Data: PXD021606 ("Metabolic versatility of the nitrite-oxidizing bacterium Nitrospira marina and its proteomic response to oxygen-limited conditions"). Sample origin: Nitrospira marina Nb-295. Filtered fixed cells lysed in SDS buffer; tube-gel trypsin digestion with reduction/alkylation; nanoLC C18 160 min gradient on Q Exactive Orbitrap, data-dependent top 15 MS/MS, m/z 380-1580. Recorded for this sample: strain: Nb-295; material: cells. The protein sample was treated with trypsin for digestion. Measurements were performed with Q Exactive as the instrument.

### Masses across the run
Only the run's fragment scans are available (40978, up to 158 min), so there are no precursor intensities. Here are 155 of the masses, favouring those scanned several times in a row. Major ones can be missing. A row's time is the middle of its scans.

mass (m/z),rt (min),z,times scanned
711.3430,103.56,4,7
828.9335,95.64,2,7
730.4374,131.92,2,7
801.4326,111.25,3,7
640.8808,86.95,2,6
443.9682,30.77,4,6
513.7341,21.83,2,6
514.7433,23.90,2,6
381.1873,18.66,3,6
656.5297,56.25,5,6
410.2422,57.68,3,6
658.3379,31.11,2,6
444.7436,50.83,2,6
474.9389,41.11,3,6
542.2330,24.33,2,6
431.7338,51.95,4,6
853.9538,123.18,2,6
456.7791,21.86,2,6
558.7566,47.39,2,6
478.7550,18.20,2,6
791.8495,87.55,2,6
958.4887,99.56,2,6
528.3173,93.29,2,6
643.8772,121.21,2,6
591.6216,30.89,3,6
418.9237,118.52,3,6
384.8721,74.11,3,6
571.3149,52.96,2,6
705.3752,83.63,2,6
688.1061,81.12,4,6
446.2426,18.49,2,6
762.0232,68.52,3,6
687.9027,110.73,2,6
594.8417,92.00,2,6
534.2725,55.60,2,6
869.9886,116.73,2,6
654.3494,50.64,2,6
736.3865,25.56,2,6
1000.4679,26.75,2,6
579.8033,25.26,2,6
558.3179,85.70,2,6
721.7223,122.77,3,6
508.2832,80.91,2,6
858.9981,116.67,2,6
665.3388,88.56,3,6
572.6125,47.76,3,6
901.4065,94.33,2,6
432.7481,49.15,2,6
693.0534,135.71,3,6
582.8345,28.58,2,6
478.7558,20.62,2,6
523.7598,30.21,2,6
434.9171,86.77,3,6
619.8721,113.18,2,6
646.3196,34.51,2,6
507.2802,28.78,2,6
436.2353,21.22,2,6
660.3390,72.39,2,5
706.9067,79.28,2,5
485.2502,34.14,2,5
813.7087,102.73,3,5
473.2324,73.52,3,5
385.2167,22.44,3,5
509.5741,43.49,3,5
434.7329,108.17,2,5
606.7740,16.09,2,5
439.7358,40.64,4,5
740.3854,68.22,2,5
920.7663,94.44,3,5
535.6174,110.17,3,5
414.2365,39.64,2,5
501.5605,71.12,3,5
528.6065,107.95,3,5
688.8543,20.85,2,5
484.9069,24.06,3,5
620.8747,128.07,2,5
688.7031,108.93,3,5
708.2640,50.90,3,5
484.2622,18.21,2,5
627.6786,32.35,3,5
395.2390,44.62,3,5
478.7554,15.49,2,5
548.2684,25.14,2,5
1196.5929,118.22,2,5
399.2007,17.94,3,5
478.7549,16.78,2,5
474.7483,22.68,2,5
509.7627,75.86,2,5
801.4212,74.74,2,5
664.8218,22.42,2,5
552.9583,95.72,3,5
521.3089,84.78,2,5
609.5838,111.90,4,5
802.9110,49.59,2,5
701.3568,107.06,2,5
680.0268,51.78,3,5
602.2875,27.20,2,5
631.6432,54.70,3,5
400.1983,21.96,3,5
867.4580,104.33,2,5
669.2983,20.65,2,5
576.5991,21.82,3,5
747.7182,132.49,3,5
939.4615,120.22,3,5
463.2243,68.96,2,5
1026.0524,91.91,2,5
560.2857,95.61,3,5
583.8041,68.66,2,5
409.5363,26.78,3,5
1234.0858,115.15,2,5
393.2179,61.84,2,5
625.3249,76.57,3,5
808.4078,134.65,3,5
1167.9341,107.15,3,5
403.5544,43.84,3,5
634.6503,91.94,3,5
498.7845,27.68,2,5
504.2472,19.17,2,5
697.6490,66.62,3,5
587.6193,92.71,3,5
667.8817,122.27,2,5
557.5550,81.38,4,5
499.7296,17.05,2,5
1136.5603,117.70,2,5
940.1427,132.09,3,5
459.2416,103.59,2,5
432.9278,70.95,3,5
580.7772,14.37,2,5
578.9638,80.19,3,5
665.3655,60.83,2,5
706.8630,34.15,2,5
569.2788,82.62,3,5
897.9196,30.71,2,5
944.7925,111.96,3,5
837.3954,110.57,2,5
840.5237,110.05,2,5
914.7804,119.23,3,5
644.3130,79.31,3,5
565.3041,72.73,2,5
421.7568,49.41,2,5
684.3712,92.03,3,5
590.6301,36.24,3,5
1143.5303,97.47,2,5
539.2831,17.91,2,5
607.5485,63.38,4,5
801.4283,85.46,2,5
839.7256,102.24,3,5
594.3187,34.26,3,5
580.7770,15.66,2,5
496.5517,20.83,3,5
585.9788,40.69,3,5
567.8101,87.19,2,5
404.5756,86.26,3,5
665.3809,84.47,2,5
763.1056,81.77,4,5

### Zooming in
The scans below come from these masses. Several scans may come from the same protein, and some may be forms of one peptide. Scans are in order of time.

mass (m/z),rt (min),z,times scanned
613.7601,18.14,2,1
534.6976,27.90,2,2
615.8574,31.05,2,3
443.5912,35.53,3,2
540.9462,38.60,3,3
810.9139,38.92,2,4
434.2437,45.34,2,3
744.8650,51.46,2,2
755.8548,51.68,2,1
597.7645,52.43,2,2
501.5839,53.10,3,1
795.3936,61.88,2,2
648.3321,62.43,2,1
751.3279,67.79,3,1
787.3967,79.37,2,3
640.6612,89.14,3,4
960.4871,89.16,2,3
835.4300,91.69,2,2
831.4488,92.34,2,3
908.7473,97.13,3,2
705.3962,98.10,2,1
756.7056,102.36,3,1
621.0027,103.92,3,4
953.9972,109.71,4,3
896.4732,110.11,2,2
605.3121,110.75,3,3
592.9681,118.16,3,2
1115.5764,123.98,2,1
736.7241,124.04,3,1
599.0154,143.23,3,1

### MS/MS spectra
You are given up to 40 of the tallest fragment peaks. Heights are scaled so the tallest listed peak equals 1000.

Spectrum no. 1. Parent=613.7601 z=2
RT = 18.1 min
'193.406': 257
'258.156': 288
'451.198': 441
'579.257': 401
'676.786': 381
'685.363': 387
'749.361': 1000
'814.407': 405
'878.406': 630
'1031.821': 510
Fragment matches: 451.198 = y3; 579.257 = y4; 749.361 = y6; 878.406 = y7; 258.156 = y2-CH4SO; 685.363 = y6-CH4SO; 814.407 = y7-CH4SO
Best hit: NSM[Oxidation]EGLQEM[Oxidation]R
ID confidence: 90%
Source protein: Pyruvate:ferredoxin oxidoreductase, beta subunit (porB, A0A0K2G8G1, Nitrospira moscoviensis)

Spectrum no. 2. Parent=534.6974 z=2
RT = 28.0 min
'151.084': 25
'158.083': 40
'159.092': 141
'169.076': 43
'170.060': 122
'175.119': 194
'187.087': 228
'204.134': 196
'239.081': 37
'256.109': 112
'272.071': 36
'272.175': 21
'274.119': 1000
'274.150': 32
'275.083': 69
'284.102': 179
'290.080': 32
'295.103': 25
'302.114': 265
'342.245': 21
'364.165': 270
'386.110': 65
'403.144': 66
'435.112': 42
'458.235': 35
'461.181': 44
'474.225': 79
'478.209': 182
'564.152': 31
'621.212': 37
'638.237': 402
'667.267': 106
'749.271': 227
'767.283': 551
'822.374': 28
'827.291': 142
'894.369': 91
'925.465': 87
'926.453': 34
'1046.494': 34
Fragment matches: 204.134 = y2; 364.165 = y3; 478.209 = y4; 638.237 = y5; 767.283 = y6; 302.114 = b2; 461.181 = y4-NH3; 621.212 = y5-NH3; 749.271 = y6-H2O; 284.102 = b2-H2O; 274.119 = a2; 272.071 = EC[Carbamidomethyl]-H2O internal; 275.083 = C[Carbamidomethyl]N internal; 290.080 = EC[Carbamidomethyl] internal; 435.112 = C[Carbamidomethyl]NC[Carbamidomethyl] internal; 564.152 = EC[Carbamidomethyl]NC[Carbamidomethyl] internal; 159.092 = immonium W
Best hit: DWEC[Carbamidomethyl]NC[Carbamidomethyl]GK
ID confidence: 99%
Source protein: DNA-directed RNA polymerase subunit beta' (rpoC, D8PCU5, Nitrospira defluvii)

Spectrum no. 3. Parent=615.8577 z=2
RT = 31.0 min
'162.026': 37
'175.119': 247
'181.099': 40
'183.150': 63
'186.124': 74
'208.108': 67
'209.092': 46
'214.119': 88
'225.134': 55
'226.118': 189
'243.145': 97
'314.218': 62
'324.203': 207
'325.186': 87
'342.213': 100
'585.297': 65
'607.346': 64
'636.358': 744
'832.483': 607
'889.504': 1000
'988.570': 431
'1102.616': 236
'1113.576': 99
Fragment matches: 175.119 = y1; 636.358 = y6; 832.483 = y8; 889.504 = y9; 988.570 = y10; 1102.616 = y11; 243.145 = b2; 342.213 = b3; 225.134 = b2-H2O; 226.118 = b2-NH3; 324.203 = b3-H2O; 325.186 = b3-NH3; 314.218 = a3; 607.346 = parent-NH3++; 186.124 = NV-CO internal; 214.119 = NV internal
Best hit: KNVGPVPGIGHR
ID confidence: 99%
Source protein: ATP citrate lyase, alpha subunit (aclA, A0A0K2G940, Nitrospira moscoviensis)

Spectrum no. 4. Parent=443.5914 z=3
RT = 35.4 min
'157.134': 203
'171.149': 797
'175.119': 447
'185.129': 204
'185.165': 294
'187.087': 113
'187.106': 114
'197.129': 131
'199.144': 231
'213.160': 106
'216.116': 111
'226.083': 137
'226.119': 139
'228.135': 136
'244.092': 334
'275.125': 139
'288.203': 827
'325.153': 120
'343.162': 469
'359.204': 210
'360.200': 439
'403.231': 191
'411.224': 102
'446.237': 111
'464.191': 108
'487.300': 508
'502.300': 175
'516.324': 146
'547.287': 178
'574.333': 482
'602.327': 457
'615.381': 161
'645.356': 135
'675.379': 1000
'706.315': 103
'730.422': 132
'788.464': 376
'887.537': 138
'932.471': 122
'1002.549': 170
Fragment matches: 175.119 = y1; 288.203 = y2; 487.300 = y4; 574.333 = y5; 675.379 = y6; 788.464 = y7; 197.129 = b2-H2O
Best hit: TIPLDLTSAQLR selected as M+1
ID confidence: 90%

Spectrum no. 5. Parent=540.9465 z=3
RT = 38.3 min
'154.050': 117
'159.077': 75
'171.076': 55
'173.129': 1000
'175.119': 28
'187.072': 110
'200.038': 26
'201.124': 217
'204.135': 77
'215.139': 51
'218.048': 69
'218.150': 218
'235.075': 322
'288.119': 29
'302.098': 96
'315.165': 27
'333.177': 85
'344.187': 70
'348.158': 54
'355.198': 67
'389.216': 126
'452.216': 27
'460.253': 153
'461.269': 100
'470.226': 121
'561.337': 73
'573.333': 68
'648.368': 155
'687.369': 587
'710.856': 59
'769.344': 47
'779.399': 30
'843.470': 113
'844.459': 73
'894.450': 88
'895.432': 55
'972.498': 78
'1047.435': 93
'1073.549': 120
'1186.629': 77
Fragment matches: 218.150 = y2; 333.177 = y3; 461.269 = y4; 687.369 = y6; 344.187 = y6++; 843.470 = y8; 972.498 = y9; 1073.549 = y10; 1186.629 = y11; 710.856 = y13++; 201.124 = y2-NH3; 315.165 = y3-H2O; 288.119 = TEG internal; 348.158 = SM[Oxidation]I internal; 355.198 = PEK internal; 470.226 = PEKD internal
Best hit: VVSM[Oxidation]ITEGVPEKDAK selected as M+2
ID confidence: 90%
Source protein: a variant or close relative of ATP citrate lyase, alpha subunit (aclA, A0A0K2G940, Nitrospira moscoviensis)

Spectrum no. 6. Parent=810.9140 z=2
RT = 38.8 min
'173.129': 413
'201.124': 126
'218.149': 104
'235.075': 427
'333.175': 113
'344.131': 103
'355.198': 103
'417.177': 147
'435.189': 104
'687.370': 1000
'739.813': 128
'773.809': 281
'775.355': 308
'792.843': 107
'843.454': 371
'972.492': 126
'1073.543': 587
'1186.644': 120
Fragment matches: 218.149 = y2; 333.175 = y3; 687.370 = y6; 843.454 = y8; 972.492 = y9; 1073.543 = y10; 201.124 = y2-NH3; 235.075 = SM[Oxidation] internal; 355.198 = PEK internal
Best hit: VVSM[Oxidation]ITEGVPEKDAK selected as M+2
ID confidence: 90%
Source protein: a variant or close relative of ATP citrate lyase, alpha subunit (aclA, A0A0K2G940, Nitrospira moscoviensis)

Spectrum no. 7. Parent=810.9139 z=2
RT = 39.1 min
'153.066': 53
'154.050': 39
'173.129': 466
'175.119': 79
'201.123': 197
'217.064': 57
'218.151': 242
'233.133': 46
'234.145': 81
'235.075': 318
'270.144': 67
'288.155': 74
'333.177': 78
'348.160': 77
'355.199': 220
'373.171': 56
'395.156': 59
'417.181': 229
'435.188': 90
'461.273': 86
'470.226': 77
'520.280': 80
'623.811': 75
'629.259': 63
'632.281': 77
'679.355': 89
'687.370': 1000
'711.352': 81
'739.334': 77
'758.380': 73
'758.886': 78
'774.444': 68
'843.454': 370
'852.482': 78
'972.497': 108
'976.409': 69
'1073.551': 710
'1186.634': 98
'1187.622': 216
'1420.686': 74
Fragment matches: 218.151 = y2; 333.177 = y3; 461.273 = y4; 687.370 = y6; 843.454 = y8; 972.497 = y9; 1073.551 = y10; 1186.634 = y11; 201.123 = y2-NH3; 758.380 = b7-H2O; 217.064 = SM[Oxidation]-H2O internal; 235.075 = SM[Oxidation] internal; 348.160 = SM[Oxidation]I internal; 355.199 = PEK internal; 373.171 = EKD internal; 470.226 = PEKD internal
Best hit: VVSM[Oxidation]ITEGVPEKDAK selected as M+2
ID confidence: 90%
Source protein: a variant or close relative of ATP citrate lyase, alpha subunit (aclA, A0A0K2G940, Nitrospira moscoviensis)

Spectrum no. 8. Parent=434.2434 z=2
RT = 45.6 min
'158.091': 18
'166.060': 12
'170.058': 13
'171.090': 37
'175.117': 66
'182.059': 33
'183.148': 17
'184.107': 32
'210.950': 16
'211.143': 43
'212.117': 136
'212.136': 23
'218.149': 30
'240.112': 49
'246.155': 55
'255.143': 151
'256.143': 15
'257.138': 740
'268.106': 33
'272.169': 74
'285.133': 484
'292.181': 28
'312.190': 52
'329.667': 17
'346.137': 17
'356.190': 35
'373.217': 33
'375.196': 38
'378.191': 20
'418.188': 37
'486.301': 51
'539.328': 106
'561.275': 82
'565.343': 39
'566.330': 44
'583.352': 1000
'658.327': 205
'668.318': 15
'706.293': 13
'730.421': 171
Fragment matches: 175.117 = y1; 272.169 = y2; 373.217 = y3; 486.301 = y4; 583.352 = y5; 292.181 = y5++; 730.421 = y6; 285.133 = b2; 158.091 = y1-NH3; 255.143 = y2-NH3; 356.190 = y3-NH3; 565.343 = y5-H2O; 566.330 = y5-NH3; 257.138 = a2; 183.148 = PL-CO internal; 211.143 = PL internal; 312.190 = PLT internal
Best hit: HFPLTPR
ID confidence: 99%
Source protein: S-adenosylmethionine synthase (metK, A0ABM8QGP4, Nitrospira defluvii)

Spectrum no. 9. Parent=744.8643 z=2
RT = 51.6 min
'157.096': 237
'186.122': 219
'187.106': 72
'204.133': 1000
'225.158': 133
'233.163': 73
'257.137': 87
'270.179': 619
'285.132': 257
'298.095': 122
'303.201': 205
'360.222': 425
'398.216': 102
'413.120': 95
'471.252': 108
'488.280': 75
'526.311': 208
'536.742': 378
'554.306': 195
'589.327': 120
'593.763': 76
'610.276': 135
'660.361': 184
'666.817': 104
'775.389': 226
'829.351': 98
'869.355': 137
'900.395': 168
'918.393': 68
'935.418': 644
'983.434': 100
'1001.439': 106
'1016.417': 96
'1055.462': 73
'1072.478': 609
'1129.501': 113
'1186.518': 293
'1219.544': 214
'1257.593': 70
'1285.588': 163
Fragment matches: 204.133 = y2; 303.201 = y3; 360.222 = y4; 488.280 = y5; 589.327 = y6; 660.361 = y7; 775.389 = y8; 935.418 = y9; 1072.478 = y10; 536.742 = y10++; 1219.544 = y11; 610.276 = y11++; 666.817 = y12++; 157.096 = b2; 270.179 = b3; 554.306 = b5; 900.395 = b8; 1001.439 = b9; 1129.501 = b10; 1186.518 = b11; 593.763 = b11++; 1285.588 = b12; 186.122 = y2-H2O; 187.106 = y2-NH3; 471.252 = y5-NH3; 918.393 = y9-NH3; 983.434 = b9-H2O; 526.311 = a5; 1257.593 = a12; 257.137 = FH-CO internal; 285.132 = FH internal; 298.095 = HC[Carbamidomethyl] internal; 398.216 = LFH internal; 413.120 = HC[Carbamidomethyl]D internal
Best hit: GVLFHC[Carbamidomethyl]DATQGVGK
ID confidence: 99%
Source protein: Cysteine desulfurase IscS (iscS, A0A0K2GIC1, Nitrospira moscoviensis)

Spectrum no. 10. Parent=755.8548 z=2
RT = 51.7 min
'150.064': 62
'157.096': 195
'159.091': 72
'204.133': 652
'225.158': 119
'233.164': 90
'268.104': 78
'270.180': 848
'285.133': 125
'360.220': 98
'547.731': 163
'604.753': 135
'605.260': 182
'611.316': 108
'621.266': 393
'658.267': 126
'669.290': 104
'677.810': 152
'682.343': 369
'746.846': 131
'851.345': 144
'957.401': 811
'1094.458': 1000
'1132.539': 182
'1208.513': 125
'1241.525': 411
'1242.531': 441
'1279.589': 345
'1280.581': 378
Compared with scan 9, this peptide measures about 21.98 Da heavier. Recurring here: that scan's b2, b3, y2 and y4. Shifted by that mass, divided by the ion's charge: that scan's b11 to 1208.513, b11++ to 604.753, y9 to 957.401, y10 to 1094.458, y10++ to 547.731.
Fragment matches: 204.133 = y2; 360.220 = y4; 957.401 = y9; 1094.458 = y10; 547.731 = y10++; 1241.525 = y11; 621.266 = y11++; 677.810 = y12++; 157.096 = b2; 270.180 = b3; 851.345 = b7; 1208.513 = b11; 604.753 = b11++; 669.290 = y12-NH3++; 746.846 = parent-H2O++; 285.133 = FH internal; 605.260 = b11++ 13C; 1242.531 = y11 13C
Best hit: GVLFHC[Carbamidomethyl]DATQGVGK with a sodium ion in place of a proton (+21.982 Da) (unlocalised)
ID confidence: 90%
Source protein: Cysteine desulfurase IscS (iscS, A0A0K2GIC1, Nitrospira moscoviensis)

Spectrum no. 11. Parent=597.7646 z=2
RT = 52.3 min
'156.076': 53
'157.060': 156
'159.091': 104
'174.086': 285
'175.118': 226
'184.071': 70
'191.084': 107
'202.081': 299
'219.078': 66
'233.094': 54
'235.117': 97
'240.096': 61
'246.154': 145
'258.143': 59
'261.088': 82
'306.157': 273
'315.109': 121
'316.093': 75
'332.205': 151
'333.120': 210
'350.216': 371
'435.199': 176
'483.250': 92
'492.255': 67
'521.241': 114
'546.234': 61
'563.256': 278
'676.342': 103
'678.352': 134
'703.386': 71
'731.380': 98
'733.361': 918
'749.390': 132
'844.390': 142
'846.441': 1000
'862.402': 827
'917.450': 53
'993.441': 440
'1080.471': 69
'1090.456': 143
Fragment matches: 175.118 = y1; 306.157 = y2; 435.199 = y3; 563.256 = y4; 676.342 = y5; 733.361 = y6; 862.402 = y7; 993.441 = y8; 1080.471 = y9; 202.081 = b2; 333.120 = b3; 546.234 = y4-NH3; 844.390 = y7-H2O; 184.071 = b2-H2O; 315.109 = b3-H2O; 316.093 = b3-NH3; 174.086 = a2; 191.084 = SM-CO internal; 219.078 = SM internal; 233.094 = ME-CO internal; 261.088 = ME internal
Best hit: NSMEGLQEMR
ID confidence: 99%
Source protein: Pyruvate:ferredoxin oxidoreductase, beta subunit (porB, A0A0K2G8G1, Nitrospira moscoviensis)

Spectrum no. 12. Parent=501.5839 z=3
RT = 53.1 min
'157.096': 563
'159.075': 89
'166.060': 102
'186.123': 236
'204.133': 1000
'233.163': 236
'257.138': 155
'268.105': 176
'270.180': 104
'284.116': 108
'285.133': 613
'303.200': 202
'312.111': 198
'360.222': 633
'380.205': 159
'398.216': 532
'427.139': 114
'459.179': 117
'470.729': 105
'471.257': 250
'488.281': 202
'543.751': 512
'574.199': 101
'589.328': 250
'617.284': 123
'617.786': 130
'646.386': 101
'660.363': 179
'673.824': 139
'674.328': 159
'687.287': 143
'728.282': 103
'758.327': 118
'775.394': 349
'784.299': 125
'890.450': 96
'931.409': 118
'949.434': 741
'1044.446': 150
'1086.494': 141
Relative to scan 9, the neutral mass is about 14.02 Da heavier. Shared peaks include scan 9's b3, y2, y3, y4, y5, y6, y7 and y8. Shifted by that mass, divided by the ion's charge: scan 9's y9 to 949.434, y10 to 1086.494, y10++ to 543.751, y11++ to 617.284, y12++ to 673.824.
Fragment matches: 204.133 = y2; 303.200 = y3; 360.222 = y4; 488.281 = y5; 589.328 = y6; 660.363 = y7; 775.394 = y8; 949.434 = y9; 1086.494 = y10; 543.751 = y10++; 617.284 = y11++; 673.824 = y12++; 157.096 = b2; 270.180 = b3; 186.123 = y2-H2O; 471.257 = y5-NH3; 257.138 = FH-CO internal; 284.116 = HC[Propionamide]-CO internal; 285.133 = FH internal; 312.111 = HC[Propionamide] internal; 398.216 = LFH internal; 427.139 = HC[Propionamide]D internal; 459.179 = FHC[Propionamide] internal; 617.786 = y11++ 13C; 674.328 = y12++ 13C
Best hit: GVLFHC[Propionamide]DATQGVGK
ID confidence: 90%
Source protein: Cysteine desulfurase IscS (iscS, A0A0K2GIC1, Nitrospira moscoviensis)

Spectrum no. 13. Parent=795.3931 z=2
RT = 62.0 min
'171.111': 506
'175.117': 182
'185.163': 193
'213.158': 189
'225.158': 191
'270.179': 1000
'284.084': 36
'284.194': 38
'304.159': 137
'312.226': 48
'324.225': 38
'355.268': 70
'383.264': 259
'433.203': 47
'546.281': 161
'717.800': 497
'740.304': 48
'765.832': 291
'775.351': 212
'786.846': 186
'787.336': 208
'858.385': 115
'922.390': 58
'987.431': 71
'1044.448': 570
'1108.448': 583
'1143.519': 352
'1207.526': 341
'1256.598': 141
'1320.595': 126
Fragment matches: 175.117 = y1; 304.159 = y2; 433.203 = y3; 546.281 = y4; 775.351 = y7; 922.390 = y8; 1108.448 = y10; 1207.526 = y11; 1320.595 = y12; 171.111 = b2; 270.179 = b3; 383.264 = b4; 858.385 = y8-CH4SO; 987.431 = y9-CH4SO; 1044.448 = y10-CH4SO; 1143.519 = y11-CH4SO; 1256.598 = y12-CH4SO; 355.268 = a4; 185.163 = VI-CO internal; 213.158 = VI internal; 312.226 = VVI internal
Best hit: AVVIVGEM[Oxidation]GGDLEER
ID confidence: 99%
Source protein: ATP citrate lyase, alpha subunit (aclA, A0A0K2G940, Nitrospira moscoviensis)

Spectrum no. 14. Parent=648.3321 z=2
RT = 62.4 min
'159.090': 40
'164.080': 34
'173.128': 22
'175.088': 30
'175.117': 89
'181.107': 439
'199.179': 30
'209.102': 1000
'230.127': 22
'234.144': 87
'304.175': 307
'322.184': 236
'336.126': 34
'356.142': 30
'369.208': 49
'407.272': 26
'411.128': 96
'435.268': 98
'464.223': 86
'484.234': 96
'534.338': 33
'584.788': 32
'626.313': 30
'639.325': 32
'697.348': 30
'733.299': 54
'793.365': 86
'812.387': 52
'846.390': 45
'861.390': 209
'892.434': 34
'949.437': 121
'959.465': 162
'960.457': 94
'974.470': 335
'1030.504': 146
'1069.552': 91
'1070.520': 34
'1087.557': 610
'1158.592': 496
Fragment matches: 234.144 = y2; 484.234 = y4; 861.390 = y7; 974.470 = y8; 1087.557 = y9; 1158.592 = y10; 209.102 = b2; 322.184 = b3; 435.268 = b4; 534.338 = b5; 949.437 = b8; 1069.552 = y9-H2O; 1070.520 = y9-NH3; 304.175 = b3-H2O; 181.107 = a2; 407.272 = a4; 639.325 = parent-H2O++
Best hit: HALIVYDDLSK, carrying a sodium ion in place of a proton (+21.982 Da) at an undetermined site
ID confidence: 90%
Source protein: ATP synthase subunit alpha (atpA, A0ABM8QMB7, Nitrospira defluvii)

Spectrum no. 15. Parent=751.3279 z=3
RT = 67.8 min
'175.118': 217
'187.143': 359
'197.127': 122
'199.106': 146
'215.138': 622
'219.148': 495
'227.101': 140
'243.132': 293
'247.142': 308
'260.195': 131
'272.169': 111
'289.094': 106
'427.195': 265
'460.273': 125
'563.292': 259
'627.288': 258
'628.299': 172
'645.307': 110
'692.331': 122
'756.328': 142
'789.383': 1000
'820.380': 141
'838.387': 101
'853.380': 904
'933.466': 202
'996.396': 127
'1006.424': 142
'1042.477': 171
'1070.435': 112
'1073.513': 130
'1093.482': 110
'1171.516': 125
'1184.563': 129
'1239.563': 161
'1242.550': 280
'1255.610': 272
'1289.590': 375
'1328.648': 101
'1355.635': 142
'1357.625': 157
Fragment matches: 175.118 = y1; 627.288 = y5; 756.328 = y6; 853.380 = y7; 427.195 = y7++; 1070.435 = y9; 243.132 = b2; 838.387 = b7; 1239.563 = b11; 563.292 = y5-CH4SO; 692.331 = y6-CH4SO; 789.383 = y7-CH4SO; 820.380 = b7-H2O; 933.466 = b8-H2O; 1093.482 = b9-H2O; 215.138 = a2; 289.094 = C[Carbamidomethyl]AG internal
Best hit: ELIEQ[Deamidated]HSLC[Carbamidomethyl]AGC[Carbamidomethyl]PESM[Oxidation]AFR
ID confidence: 80%
Source protein: Pyruvate:ferredoxin oxidoreductase, beta subunit (porB, A0A0K2G8G1, Nitrospira moscoviensis), if the peptide is right

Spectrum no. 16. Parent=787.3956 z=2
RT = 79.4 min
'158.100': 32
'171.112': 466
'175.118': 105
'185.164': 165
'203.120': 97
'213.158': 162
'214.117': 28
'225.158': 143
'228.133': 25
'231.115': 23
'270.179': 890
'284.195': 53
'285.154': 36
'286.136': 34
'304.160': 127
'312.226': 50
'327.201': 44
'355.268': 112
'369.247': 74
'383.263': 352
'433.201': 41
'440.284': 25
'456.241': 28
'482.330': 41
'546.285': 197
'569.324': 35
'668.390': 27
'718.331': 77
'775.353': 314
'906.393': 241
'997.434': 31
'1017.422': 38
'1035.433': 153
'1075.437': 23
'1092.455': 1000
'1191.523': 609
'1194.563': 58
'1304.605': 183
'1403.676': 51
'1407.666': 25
Against scan 13, this peptide measures about 16.00 Da lighter. The peaks in common include scan 13's b2, b3, b4, y1, y2, y3, y4 and y7. Moved by the same mass: that scan's y8 to 906.393, y10 to 1092.455, y11 to 1191.523, y12 to 1304.605.
Fragment matches: 175.118 = y1; 304.160 = y2; 433.201 = y3; 546.285 = y4; 718.331 = y6; 775.353 = y7; 906.393 = y8; 1035.433 = y9; 1092.455 = y10; 1191.523 = y11; 1304.605 = y12; 1403.676 = y13; 171.112 = b2; 270.179 = b3; 383.263 = b4; 482.330 = b5; 668.390 = b7; 1017.422 = y9-H2O; 1075.437 = y10-NH3; 355.268 = a4; 185.164 = VI-CO internal; 213.158 = VI internal; 286.136 = VGE internal; 312.226 = VVI internal; 369.247 = VIVG internal
Best hit: AVVIVGEMGGDLEER
ID confidence: 99%
Source protein: ATP citrate lyase, alpha subunit (aclA, A0A0K2G940, Nitrospira moscoviensis)

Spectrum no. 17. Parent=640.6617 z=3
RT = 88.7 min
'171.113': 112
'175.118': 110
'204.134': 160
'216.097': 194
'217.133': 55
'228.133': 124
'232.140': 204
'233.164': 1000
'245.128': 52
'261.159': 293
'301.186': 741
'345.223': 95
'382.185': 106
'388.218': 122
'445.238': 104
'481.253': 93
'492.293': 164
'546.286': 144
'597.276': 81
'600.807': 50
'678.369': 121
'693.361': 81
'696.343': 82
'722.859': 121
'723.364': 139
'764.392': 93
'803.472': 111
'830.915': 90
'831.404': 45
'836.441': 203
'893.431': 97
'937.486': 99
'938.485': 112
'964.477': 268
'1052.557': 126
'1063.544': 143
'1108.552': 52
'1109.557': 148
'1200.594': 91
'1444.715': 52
Fragment matches: none
Best hit: no confident match

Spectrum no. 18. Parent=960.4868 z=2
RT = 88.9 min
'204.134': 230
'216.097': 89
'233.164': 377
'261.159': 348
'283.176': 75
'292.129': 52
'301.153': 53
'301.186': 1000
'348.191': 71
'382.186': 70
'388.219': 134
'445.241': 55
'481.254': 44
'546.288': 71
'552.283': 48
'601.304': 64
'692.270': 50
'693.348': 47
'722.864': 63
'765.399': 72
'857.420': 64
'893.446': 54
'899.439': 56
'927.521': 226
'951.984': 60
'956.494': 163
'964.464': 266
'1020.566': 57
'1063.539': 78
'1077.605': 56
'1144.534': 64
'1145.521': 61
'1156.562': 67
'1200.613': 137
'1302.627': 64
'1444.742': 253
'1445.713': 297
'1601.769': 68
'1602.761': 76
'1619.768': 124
Fragment matches: none
Best hit: unidentified

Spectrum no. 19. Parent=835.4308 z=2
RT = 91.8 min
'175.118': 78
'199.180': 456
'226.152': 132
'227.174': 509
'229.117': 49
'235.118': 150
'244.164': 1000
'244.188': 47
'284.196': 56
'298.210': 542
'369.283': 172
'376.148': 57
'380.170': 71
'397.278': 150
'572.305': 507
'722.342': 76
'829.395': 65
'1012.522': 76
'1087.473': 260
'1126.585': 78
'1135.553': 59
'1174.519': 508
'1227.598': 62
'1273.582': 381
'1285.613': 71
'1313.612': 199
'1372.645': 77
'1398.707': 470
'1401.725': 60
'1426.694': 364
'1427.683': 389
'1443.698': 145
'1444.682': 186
Fragment matches: 244.164 = y2; 1087.473 = y9; 1174.519 = y10; 1273.582 = y11; 1372.645 = y12; 1443.698 = y13; 722.342 = y13++; 227.174 = b2; 298.210 = b3; 397.278 = b4; 1313.612 = b12; 1426.694 = b13; 226.152 = y2-H2O; 199.180 = a2; 369.283 = a4; 1285.613 = a12; 1398.707 = a13; 284.196 = IAV internal
Best hit: LIAVVSGFC[Carbamidomethyl]QESLPK plus a sodium ion in place of a proton (+21.982 Da), site not determined
ID confidence: 90%
Source protein: a variant or close relative of ATP citrate lyase, alpha subunit (aclA, A0A0K2G940, Nitrospira moscoviensis)

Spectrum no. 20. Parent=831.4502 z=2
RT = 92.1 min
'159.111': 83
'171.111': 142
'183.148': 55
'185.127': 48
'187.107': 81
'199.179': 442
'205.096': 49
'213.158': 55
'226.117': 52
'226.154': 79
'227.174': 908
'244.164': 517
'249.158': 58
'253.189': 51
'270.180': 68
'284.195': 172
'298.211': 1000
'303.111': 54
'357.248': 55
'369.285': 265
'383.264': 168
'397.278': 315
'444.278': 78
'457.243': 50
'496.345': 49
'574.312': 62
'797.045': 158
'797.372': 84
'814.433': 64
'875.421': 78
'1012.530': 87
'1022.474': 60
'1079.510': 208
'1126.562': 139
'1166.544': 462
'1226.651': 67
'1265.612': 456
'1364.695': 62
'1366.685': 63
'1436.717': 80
Relative to scan 19, this peptide measures about 7.96 Da lighter. Shared peaks include that scan's b2, b3, b4 and y2. Shifted by that mass: scan 19's y9 to 1079.510, y10 to 1166.544, y11 to 1265.612.
Fragment matches: 244.164 = y2; 357.248 = y3; 444.278 = y4; 875.421 = y7; 1079.510 = y9; 1166.544 = y10; 1265.612 = y11; 227.174 = b2; 298.211 = b3; 397.278 = b4; 496.345 = b5; 226.154 = y2-H2O; 199.179 = a2; 369.285 = a4; 159.111 = VS-CO internal; 171.111 = AV internal; 185.127 = IA internal; 187.107 = VS internal; 205.096 = GF internal; 270.180 = AVV internal; 284.195 = IAV internal; 383.264 = IAVV internal
Best hit: LIAVVSGFC[Carbamidomethyl]QE[Methyl]SLPK
ID confidence: 90%
Source protein: a variant or close relative of ATP citrate lyase, alpha subunit (aclA, A0A0K2G940, Nitrospira moscoviensis)

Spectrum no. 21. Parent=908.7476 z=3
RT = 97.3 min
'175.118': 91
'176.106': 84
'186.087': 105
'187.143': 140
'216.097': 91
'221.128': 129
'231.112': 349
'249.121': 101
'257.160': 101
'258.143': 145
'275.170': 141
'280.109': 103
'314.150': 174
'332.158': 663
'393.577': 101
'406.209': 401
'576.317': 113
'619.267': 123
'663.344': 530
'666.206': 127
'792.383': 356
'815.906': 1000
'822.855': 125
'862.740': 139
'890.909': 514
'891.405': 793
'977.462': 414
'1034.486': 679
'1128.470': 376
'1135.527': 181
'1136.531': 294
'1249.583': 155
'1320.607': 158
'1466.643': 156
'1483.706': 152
Fragment matches: 275.170 = y2; 406.209 = y3; 576.317 = y5; 663.344 = y6; 792.383 = y7; 977.462 = y9; 1034.486 = y10; 1135.527 = y11; 1249.583 = y12; 1320.607 = y13; 1483.706 = y14; 249.121 = b2; 1128.470 = b9; 257.160 = y2-H2O; 258.143 = y2-NH3; 1466.643 = y14-NH3; 231.112 = b2-H2O; 332.158 = b3-H2O; 221.128 = a2; 186.087 = AN internal; 216.097 = NT internal
Best hit: FTTIC[Carbamidomethyl]FDNELYANTGGQESGLMQK
ID confidence: 99%
Source protein: Pyruvate:ferredoxin oxidoreductase, beta subunit (porB, A0A0K2G8G1, Nitrospira moscoviensis)

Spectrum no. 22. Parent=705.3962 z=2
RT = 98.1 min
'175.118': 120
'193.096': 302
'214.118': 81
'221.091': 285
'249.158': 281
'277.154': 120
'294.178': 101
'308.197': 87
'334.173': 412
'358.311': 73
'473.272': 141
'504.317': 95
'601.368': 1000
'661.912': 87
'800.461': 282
Fragment matches: 294.178 = y2; 504.317 = y4; 601.368 = y5; 800.461 = y7; 221.091 = b2; 334.173 = b3; 277.154 = y2-NH3; 193.096 = a2; 308.197 = PPL internal
Best hit: GYIYIAQPPLFK
ID confidence: 99%
Source protein: a variant or close relative of DNA gyrase subunit B (gyrB, A0A0K2G792, Nitrospira moscoviensis)

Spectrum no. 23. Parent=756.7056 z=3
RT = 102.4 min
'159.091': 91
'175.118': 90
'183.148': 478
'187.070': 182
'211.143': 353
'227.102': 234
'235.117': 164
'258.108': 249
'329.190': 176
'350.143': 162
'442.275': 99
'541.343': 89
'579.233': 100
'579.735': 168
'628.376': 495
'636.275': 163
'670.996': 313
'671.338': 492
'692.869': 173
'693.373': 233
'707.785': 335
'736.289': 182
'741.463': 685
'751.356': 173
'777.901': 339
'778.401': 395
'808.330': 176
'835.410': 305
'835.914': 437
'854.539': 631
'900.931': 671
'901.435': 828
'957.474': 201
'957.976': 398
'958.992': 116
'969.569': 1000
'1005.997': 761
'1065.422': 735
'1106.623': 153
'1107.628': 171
Fragment matches: 628.376 = y6; 741.463 = y7; 854.539 = y8; 969.569 = y9; 1106.623 = y10; 835.410 = y16++; 900.931 = y17++; 957.474 = y18++; 1005.997 = y19++; 258.108 = b3; 736.289 = b7; 1065.422 = b11; 707.785 = b14++; 183.148 = PL-CO internal; 187.070 = GE internal; 211.143 = PL internal; 227.102 = EP internal; 235.117 = PH internal; 350.143 = PHD internal; 835.914 = y16++ 13C; 901.435 = y17++ 13C; 957.976 = y18++ 13C; 1107.628 = y10 13C
Best hit: AGEPLMDGSANPHDILDVLGPK and a sodium ion in place of a proton (+21.982 Da), position not fixed by the fragments
ID confidence: 90%
Source protein: DNA-directed RNA polymerase subunit beta' (rpoC, D8PCU5, Nitrospira defluvii)

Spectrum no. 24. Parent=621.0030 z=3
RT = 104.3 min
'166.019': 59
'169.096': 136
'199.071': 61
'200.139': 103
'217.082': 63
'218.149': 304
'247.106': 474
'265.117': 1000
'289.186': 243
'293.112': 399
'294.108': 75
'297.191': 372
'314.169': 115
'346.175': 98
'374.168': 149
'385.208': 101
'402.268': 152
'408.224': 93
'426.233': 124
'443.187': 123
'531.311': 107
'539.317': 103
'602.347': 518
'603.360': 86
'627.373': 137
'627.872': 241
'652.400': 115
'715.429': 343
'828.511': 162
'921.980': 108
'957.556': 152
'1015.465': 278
Fragment matches: 218.149 = y2; 289.186 = y3; 402.268 = y4; 531.311 = y5; 602.347 = y6; 715.429 = y7; 828.511 = y8; 957.556 = y9; 627.373 = y12++; 293.112 = b2; 200.139 = y2-H2O; 374.168 = b3-H2O; 1015.465 = b9-H2O; 265.117 = a2; 169.096 = PA internal; 199.071 = SE-H2O internal; 217.082 = SE internal; 297.191 = PAK internal; 314.169 = LAE internal; 385.208 = AELA internal; 426.233 = EPAK internal; 539.317 = PAKQ[Deamidated]L internal; 652.400 = PAKQ[Deamidated]LL internal
Best hit: EYVSEPAKQ[Deamidated]LLAELAAK
ID confidence: 90%
Source protein: Pyruvate:ferredoxin oxidoreductase, beta subunit (porB, A0A0K2G8G1, Nitrospira moscoviensis)

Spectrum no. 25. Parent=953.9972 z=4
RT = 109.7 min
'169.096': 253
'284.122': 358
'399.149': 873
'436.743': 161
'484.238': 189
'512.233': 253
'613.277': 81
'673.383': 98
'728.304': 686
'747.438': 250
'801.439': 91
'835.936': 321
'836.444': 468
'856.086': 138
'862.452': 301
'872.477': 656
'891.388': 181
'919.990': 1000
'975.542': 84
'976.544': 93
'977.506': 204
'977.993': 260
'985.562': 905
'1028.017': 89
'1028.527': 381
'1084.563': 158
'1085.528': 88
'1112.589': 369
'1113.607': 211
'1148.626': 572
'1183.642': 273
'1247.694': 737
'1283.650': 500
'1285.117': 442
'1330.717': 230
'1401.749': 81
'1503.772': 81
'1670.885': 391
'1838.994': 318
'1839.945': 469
Fragment matches: 747.438 = y7; 862.452 = y8; 975.542 = y9; 1112.589 = y10; 1183.642 = y11; 1330.717 = y12; 1401.749 = y13; 1670.885 = y16; 835.936 = y16++; 1838.994 = y18; 919.990 = y18++; 977.506 = y19++; 1028.017 = y20++; 1084.563 = y21++; 1283.650 = y25++; 856.086 = y25+++; 673.383 = b7; 801.439 = b8; 872.477 = b9; 436.743 = b9++; 985.562 = b10; 1148.626 = b11; 1247.694 = b12; 169.096 = b2-NH3; 284.122 = PAD internal; 399.149 = PADD internal; 512.233 = PADDL internal; 613.277 = PADDLT internal; 836.444 = y16++ 13C; 976.544 = y9 13C
Best hit: KGSITSVQAIYVPADDLTDPAPATAFAHLDATTVLSR
ID confidence: 99%
Source protein: ATP synthase subunit beta (atpD, A0ABN7KQ02, Nitrospira defluvii)

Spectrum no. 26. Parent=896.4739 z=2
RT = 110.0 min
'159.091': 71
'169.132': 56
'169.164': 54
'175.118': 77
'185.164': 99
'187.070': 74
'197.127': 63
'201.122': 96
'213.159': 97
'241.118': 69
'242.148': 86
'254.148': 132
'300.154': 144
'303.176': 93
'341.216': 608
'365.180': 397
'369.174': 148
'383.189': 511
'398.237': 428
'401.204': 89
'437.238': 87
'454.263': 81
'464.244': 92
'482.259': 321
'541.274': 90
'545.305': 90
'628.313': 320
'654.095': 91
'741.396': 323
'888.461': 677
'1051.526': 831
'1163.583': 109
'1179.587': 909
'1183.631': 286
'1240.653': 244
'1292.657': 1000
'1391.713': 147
Fragment matches: 175.118 = y1; 303.176 = y3; 541.274 = y5; 628.313 = y6; 741.396 = y7; 888.461 = y8; 1179.587 = y10; 1292.657 = y11; 1391.713 = y12; 187.070 = b2; 300.154 = b3; 401.204 = b4; 1051.526 = b9; 383.189 = b4-H2O; 482.259 = b5-H2O; 185.164 = VL-CO internal; 201.122 = TV internal; 213.159 = VL internal; 242.148 = LQ internal; 341.216 = VLQ internal
Best hit: EGLTVLQYFISTHGAR
ID confidence: 99%
Source protein: DNA-directed RNA polymerase subunit beta' (rpoC, D8PCU5, Nitrospira defluvii)

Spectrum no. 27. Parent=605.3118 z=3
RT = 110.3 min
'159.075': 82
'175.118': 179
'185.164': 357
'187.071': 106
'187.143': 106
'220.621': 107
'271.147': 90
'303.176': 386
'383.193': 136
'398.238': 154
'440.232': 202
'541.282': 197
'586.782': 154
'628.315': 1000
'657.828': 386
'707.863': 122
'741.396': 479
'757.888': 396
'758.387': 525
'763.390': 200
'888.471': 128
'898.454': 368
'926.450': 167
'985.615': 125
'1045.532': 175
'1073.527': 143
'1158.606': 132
Fragment matches: none
Best hit: unknown

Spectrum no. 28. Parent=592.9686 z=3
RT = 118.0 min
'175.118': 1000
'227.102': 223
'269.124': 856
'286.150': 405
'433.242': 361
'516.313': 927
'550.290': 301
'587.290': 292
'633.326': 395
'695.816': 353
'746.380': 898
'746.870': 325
Fragment matches: 175.118 = y1; 516.313 = y4; 433.242 = y7++; 633.326 = y10++; 746.380 = y12++; 286.150 = b2; 695.816 = b11++; 269.124 = b2-NH3; 587.290 = parent-NH3+++; 227.102 = PE internal
Best hit: ERPEVWDVLDEVIR and a sodium ion in place of a proton (+21.982 Da), position not fixed by the fragments
ID confidence: 40%
Source protein: DNA-directed RNA polymerase subunit beta' (rpoC, D8PCU5, Nitrospira defluvii), if the peptide is right

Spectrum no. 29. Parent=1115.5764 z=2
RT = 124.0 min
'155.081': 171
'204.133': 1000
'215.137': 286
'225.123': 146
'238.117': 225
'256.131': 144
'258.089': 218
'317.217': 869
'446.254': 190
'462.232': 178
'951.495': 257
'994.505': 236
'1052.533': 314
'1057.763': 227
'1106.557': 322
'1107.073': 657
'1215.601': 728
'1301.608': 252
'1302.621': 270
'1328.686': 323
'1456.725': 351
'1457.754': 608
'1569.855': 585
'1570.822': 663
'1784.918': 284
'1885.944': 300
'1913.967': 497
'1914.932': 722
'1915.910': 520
Fragment matches: none
Best hit: none found

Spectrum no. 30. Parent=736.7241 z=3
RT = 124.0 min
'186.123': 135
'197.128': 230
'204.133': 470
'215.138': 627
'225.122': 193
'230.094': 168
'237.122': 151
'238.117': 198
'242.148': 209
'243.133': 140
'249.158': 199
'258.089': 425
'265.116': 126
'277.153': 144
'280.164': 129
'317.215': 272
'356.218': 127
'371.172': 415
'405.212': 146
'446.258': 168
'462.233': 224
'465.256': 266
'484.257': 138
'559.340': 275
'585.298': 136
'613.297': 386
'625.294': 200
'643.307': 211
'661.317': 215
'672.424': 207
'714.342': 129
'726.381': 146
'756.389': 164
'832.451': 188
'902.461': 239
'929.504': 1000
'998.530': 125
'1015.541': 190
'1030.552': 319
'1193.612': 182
Fragment matches: 204.133 = y2; 317.215 = y3; 446.258 = y4; 559.340 = y5; 672.424 = y6; 832.451 = y7; 929.504 = y8; 465.256 = y8++; 1030.552 = y9; 1193.612 = y10; 243.133 = b2; 661.317 = b6; 902.461 = b8; 1015.541 = b9; 186.123 = y2-H2O; 225.122 = b2-H2O; 643.307 = b6-H2O; 756.389 = b7-H2O; 215.138 = a2; 230.094 = PC[Carbamidomethyl]-CO internal; 237.122 = TY-CO internal; 242.148 = LQ internal; 249.158 = YL-CO internal; 258.089 = PC[Carbamidomethyl] internal; 265.116 = TY internal; 277.153 = YL internal; 371.172 = PC[Carbamidomethyl]I internal; 405.212 = YLQ internal; 484.257 = PC[Carbamidomethyl]IL internal; 613.297 = PC[Carbamidomethyl]ILE internal; 726.381 = PC[Carbamidomethyl]ILEI internal
Best hit: EIGPTYLQLYTPC[Carbamidomethyl]ILEIGK
ID confidence: 50%
Alternatives: EIGPTYIQLYTPC[Carbamidomethyl]ILEIGK - 50%
Source protein: Pyruvate:ferredoxin oxidoreductase, beta subunit (porB, A0A0K2G8G1, Nitrospira moscoviensis)

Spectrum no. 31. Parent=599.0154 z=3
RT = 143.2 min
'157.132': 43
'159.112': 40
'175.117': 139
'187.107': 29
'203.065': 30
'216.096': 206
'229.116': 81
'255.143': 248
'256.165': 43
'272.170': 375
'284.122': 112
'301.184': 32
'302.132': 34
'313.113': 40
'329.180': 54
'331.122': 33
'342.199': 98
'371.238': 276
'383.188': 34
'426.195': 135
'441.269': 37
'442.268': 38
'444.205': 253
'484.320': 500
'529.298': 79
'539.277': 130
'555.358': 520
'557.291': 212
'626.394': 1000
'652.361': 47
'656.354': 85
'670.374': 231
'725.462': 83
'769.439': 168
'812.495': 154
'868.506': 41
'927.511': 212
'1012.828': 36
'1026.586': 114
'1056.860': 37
Fragment matches: none
Best hit: no confident match

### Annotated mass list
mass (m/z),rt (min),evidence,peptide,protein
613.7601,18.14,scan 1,NSM[Oxidation]EGLQEM[Oxidation]R,porB
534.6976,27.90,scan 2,DWEC[Carbamidomethyl]NC[Carbamidomethyl]GK,rpoC
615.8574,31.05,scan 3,KNVGPVPGIGHR,aclA
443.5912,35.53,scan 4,TIPLDLTSAQLR selected as M+1,-
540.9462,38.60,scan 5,VVSM[Oxidation]ITEGVPEKDAK selected as M+2,a variant or close relative of aclA
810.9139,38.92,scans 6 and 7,VVSM[Oxidation]ITEGVPEKDAK selected as M+2,a variant or close relative of aclA
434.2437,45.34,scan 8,HFPLTPR,metK
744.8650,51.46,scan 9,GVLFHC[Carbamidomethyl]DATQGVGK,iscS
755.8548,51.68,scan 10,"GVLFHC[Carbamidomethyl]DATQGVGK, carrying a sodium ion in place of a proton (+21.982 Da) at an undetermined site",iscS
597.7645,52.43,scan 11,NSMEGLQEMR,porB
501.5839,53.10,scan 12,GVLFHC[Propionamide]DATQGVGK,iscS
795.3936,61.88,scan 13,AVVIVGEM[Oxidation]GGDLEER,aclA
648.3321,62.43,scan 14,"HALIVYDDLSK plus a sodium ion in place of a proton (+21.982 Da), site not determined",atpA
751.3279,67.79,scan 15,ELIEQ[Deamidated]HSLC[Carbamidomethyl]AGC[Carbamidomethyl]PESM[Oxidation]AFR (uncertain),"porB, if the peptide is right"
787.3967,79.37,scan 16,AVVIVGEMGGDLEER,aclA
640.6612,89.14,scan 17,unlabelled,-
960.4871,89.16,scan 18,unlabelled,-
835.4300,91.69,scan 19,LIAVVSGFC[Carbamidomethyl]QESLPK with a sodium ion in place of a proton (+21.982 Da); the site is not settled,a variant or close relative of aclA
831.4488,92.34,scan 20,LIAVVSGFC[Carbamidomethyl]QE[Methyl]SLPK,a variant or close relative of aclA
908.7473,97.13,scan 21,FTTIC[Carbamidomethyl]FDNELYANTGGQESGLMQK,porB
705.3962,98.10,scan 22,GYIYIAQPPLFK,a variant or close relative of gyrB
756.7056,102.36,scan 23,AGEPLMDGSANPHDILDVLGPK with a sodium ion in place of a proton (+21.982 Da); the site is not settled,rpoC
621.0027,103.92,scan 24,EYVSEPAKQ[Deamidated]LLAELAAK,porB
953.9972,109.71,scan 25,KGSITSVQAIYVPADDLTDPAPATAFAHLDATTVLSR,atpD
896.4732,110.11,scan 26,EGLTVLQYFISTHGAR,rpoC
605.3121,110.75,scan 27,unlabelled,-
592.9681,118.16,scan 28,ERPEVWDVLDEVIR with a sodium ion in place of a proton (+21.982 Da) (unlocalised) (only a guess),"rpoC, if the peptide is right"
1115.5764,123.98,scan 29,unlabelled,-
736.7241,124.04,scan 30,EIGPTYLQLYTPC[Carbamidomethyl]ILEIGK (I or L uncertain),porB
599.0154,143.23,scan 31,unlabelled,-

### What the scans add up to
- Scans 1, 11, 21, 24 and 30: 4 peptides of Pyruvate:ferredoxin oxidoreductase, beta subunit (porB, A0A0K2G8G1, Nitrospira moscoviensis). These scans cover residues 151-174, 228-256 and 269-285 of its 302 residues. Scan 15 may belong here too.
- Scans 2, 23 and 26: 3 peptides of DNA-directed RNA polymerase subunit beta' (rpoC, D8PCU5, Nitrospira defluvii). These scans cover residues 67-74, 747-762 and 1196-1217 of its 1396 residues. Scan 28 may belong here too.
- Scans 3, 5, 6, 7, 13, 16, 19 and 20: 4 peptides of ATP citrate lyase, alpha subunit (aclA, A0A0K2G940, Nitrospira moscoviensis) or of its close relatives.